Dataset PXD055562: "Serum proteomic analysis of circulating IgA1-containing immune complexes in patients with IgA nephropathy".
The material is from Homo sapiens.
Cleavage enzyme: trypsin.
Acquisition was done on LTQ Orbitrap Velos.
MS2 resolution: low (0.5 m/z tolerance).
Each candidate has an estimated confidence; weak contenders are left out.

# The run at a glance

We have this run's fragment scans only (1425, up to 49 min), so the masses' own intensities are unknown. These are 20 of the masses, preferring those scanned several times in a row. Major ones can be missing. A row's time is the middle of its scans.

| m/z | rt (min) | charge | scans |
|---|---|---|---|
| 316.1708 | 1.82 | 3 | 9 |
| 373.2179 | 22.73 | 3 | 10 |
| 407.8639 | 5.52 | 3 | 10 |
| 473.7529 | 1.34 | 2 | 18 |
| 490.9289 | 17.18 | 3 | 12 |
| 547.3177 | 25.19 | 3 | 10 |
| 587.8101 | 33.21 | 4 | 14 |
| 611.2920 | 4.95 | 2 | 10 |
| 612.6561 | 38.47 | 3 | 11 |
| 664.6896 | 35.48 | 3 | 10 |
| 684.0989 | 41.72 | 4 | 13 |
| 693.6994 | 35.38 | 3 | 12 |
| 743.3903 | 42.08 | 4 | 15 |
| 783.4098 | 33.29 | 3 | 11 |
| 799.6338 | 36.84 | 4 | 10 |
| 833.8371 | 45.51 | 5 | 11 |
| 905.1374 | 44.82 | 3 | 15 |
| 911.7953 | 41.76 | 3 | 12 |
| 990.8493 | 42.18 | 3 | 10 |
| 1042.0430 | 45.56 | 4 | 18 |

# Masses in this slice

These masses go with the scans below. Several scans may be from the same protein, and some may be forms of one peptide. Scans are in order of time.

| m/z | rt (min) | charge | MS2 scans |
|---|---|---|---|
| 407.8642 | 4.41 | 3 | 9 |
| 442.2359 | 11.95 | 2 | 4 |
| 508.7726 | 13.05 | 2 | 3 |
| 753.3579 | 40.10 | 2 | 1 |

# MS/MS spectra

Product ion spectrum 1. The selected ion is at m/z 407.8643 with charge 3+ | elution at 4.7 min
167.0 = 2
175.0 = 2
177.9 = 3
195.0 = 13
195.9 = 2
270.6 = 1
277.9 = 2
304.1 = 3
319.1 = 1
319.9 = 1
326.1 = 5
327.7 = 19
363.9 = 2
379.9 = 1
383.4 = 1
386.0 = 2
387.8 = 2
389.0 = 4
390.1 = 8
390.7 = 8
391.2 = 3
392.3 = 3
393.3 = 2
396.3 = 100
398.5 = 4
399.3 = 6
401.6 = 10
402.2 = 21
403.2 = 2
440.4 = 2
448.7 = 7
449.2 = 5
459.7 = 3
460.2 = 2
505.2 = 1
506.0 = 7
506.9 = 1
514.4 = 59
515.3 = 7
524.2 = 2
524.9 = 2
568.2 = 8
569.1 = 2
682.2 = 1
Peak annotations:
175.0 → y1 +R
304.1 → y2 +E
327.7 → y5++ +NHV
392.3 → y6++ +E
448.7 → y7++ +L
514.4 → y8++ +M
195.0 → b2 +GH
326.1 → b3 +M
568.2 → b5 +LE
682.2 → b6 +N
459.7 → b8++ +HV
524.2 → b9++ +E
401.6 → b7-NH3++ or b7-H2O++
569.1 → b5 13C
Plausible peptides: {"GHMLENHVER": "99%"}

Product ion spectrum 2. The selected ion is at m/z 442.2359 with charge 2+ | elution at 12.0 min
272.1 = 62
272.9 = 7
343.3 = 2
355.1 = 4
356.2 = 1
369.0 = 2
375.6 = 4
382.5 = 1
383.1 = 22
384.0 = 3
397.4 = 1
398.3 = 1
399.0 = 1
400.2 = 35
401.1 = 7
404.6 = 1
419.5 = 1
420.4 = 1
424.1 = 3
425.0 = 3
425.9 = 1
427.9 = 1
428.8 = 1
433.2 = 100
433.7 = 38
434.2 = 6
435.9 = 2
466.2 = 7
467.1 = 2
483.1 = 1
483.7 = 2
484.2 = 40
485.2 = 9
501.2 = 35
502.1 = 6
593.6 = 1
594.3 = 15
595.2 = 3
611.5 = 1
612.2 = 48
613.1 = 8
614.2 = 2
Peak annotations:
400.2 → y4
484.2 → b5
612.2 → b7 +GA
383.1 → y4-NH3
466.2 → b5-H2O
594.3 → b7-H2O
272.1 → y2 or a3
433.2 → precursor-H2O++
384.0 → y4-NH3 13C
401.1 → y4 13C
467.1 → b5-H2O 13C
485.2 → b5 13C
595.2 → b7-H2O 13C
613.1 → b7 13C
Plausible peptides: {"GLEPSGAPR": "40%"}

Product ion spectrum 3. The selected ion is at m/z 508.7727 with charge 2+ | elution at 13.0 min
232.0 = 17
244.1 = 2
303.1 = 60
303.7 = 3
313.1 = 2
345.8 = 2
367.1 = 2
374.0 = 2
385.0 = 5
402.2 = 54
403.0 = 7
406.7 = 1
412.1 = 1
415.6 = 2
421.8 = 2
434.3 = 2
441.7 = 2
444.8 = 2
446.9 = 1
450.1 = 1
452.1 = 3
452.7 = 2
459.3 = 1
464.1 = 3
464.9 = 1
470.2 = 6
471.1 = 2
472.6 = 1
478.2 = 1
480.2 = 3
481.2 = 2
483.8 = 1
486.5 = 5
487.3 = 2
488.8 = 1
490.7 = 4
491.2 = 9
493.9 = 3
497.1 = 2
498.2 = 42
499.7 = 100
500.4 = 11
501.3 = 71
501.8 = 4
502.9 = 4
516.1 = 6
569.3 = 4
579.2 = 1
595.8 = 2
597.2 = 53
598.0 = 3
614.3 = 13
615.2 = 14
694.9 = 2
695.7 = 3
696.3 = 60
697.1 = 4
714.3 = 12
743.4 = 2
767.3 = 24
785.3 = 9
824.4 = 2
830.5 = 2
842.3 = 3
Peak annotations:
232.0 → y2 +GR
303.1 → y3 +A
402.2 → y4 +V
501.3 → y5 +V
614.3 → y6 +I
743.4 → y7 +E
403.0 → b4
516.1 → b5 +I
615.2 → b6 +V
714.3 → b7 +V
785.3 → b8 +A
842.3 → b9 +G
385.0 → b4-H2O
498.2 → b5-H2O
597.2 → b6-H2O
696.3 → b7-H2O
767.3 → b8-H2O
499.7 → precursor-H2O++
697.1 → b7-H2O 13C
Plausible peptides: {"EGSEIVVAGR": "99%"}

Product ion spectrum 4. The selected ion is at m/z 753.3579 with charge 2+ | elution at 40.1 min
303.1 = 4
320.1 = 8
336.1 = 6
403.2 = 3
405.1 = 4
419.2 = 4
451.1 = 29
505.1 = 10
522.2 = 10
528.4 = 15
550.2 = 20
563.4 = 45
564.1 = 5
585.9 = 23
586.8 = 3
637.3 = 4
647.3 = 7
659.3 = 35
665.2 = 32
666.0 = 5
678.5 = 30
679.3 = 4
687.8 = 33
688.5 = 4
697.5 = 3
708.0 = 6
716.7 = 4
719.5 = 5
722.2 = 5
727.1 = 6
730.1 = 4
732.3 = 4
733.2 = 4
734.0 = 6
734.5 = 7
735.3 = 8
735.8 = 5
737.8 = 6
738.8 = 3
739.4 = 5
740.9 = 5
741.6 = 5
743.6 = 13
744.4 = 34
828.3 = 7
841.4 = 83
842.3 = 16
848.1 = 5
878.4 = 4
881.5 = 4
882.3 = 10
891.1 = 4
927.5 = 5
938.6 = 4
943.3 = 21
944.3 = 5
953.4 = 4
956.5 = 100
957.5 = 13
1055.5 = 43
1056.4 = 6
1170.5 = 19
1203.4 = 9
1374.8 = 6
Peak annotations:
303.1 → y2 +KR
563.4 → y4 +FL
678.5 → y5 +D
841.4 → y6 +Y
956.5 → y7 +D
1055.5 → y8 +V
528.4 → y8++
1170.5 → y9 +D
585.9 → y9++
659.3 → y10++ +F
1374.8 → y11 +G
687.8 → y11++
336.1 → b3 +MGF
451.1 → b4 +D
550.2 → b5 +V
665.2 → b6 +D
828.3 → b7 +Y
943.3 → b8 +D
1203.4 → b10 +FL
938.6 → y7-H2O
647.3 → b6-H2O
522.2 → a5
637.3 → a6
744.4 → precursor-H2O++
666.0 → b6 13C
842.3 → y6 13C
944.3 → b8 13C
957.5 → y7 13C
1056.4 → y8 13C
Plausible peptides: {"MGFDVDYDFLKR": "99%"}

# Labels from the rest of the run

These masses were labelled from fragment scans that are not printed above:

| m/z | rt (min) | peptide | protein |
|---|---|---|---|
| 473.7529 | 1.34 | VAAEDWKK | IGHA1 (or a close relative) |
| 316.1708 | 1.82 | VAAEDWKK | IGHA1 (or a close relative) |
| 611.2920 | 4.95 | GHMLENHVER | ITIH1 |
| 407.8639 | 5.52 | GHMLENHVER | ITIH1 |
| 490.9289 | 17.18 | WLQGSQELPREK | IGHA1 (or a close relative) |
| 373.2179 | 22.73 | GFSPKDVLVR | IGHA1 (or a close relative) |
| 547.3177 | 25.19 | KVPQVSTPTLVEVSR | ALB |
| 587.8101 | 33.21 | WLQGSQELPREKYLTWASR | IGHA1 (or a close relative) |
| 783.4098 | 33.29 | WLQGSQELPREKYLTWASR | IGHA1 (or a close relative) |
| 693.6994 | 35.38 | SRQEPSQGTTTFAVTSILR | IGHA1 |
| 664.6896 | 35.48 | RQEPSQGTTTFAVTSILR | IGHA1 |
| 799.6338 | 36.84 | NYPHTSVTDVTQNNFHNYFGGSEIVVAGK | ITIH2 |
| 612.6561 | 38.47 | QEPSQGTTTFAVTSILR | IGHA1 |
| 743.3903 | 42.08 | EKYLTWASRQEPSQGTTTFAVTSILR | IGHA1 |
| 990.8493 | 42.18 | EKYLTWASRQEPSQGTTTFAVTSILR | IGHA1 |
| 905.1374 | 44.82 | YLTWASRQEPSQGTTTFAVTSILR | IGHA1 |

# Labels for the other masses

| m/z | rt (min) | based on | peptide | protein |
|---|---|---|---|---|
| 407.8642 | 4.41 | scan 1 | GHMLENHVER | ITIH1 |
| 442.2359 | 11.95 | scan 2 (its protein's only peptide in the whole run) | GLEPSGAPR (only a guess) | FAM83H, if the peptide is right (rests on one peptide) |
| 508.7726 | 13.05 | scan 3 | EGSEIVVAGR | ITIH1 |
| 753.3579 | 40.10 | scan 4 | MGFDVDYDFLKR | ITIH2 |
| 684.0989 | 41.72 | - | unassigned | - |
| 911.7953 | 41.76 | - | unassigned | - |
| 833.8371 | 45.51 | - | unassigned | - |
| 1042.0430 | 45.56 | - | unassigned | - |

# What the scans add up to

- Scans 1 and 3: 2 peptides of Inter-alpha-trypsin inhibitor heavy chain H1 (ITIH1, P19827). These scans cover residues 505-514 and 555-564 of its 911 residues.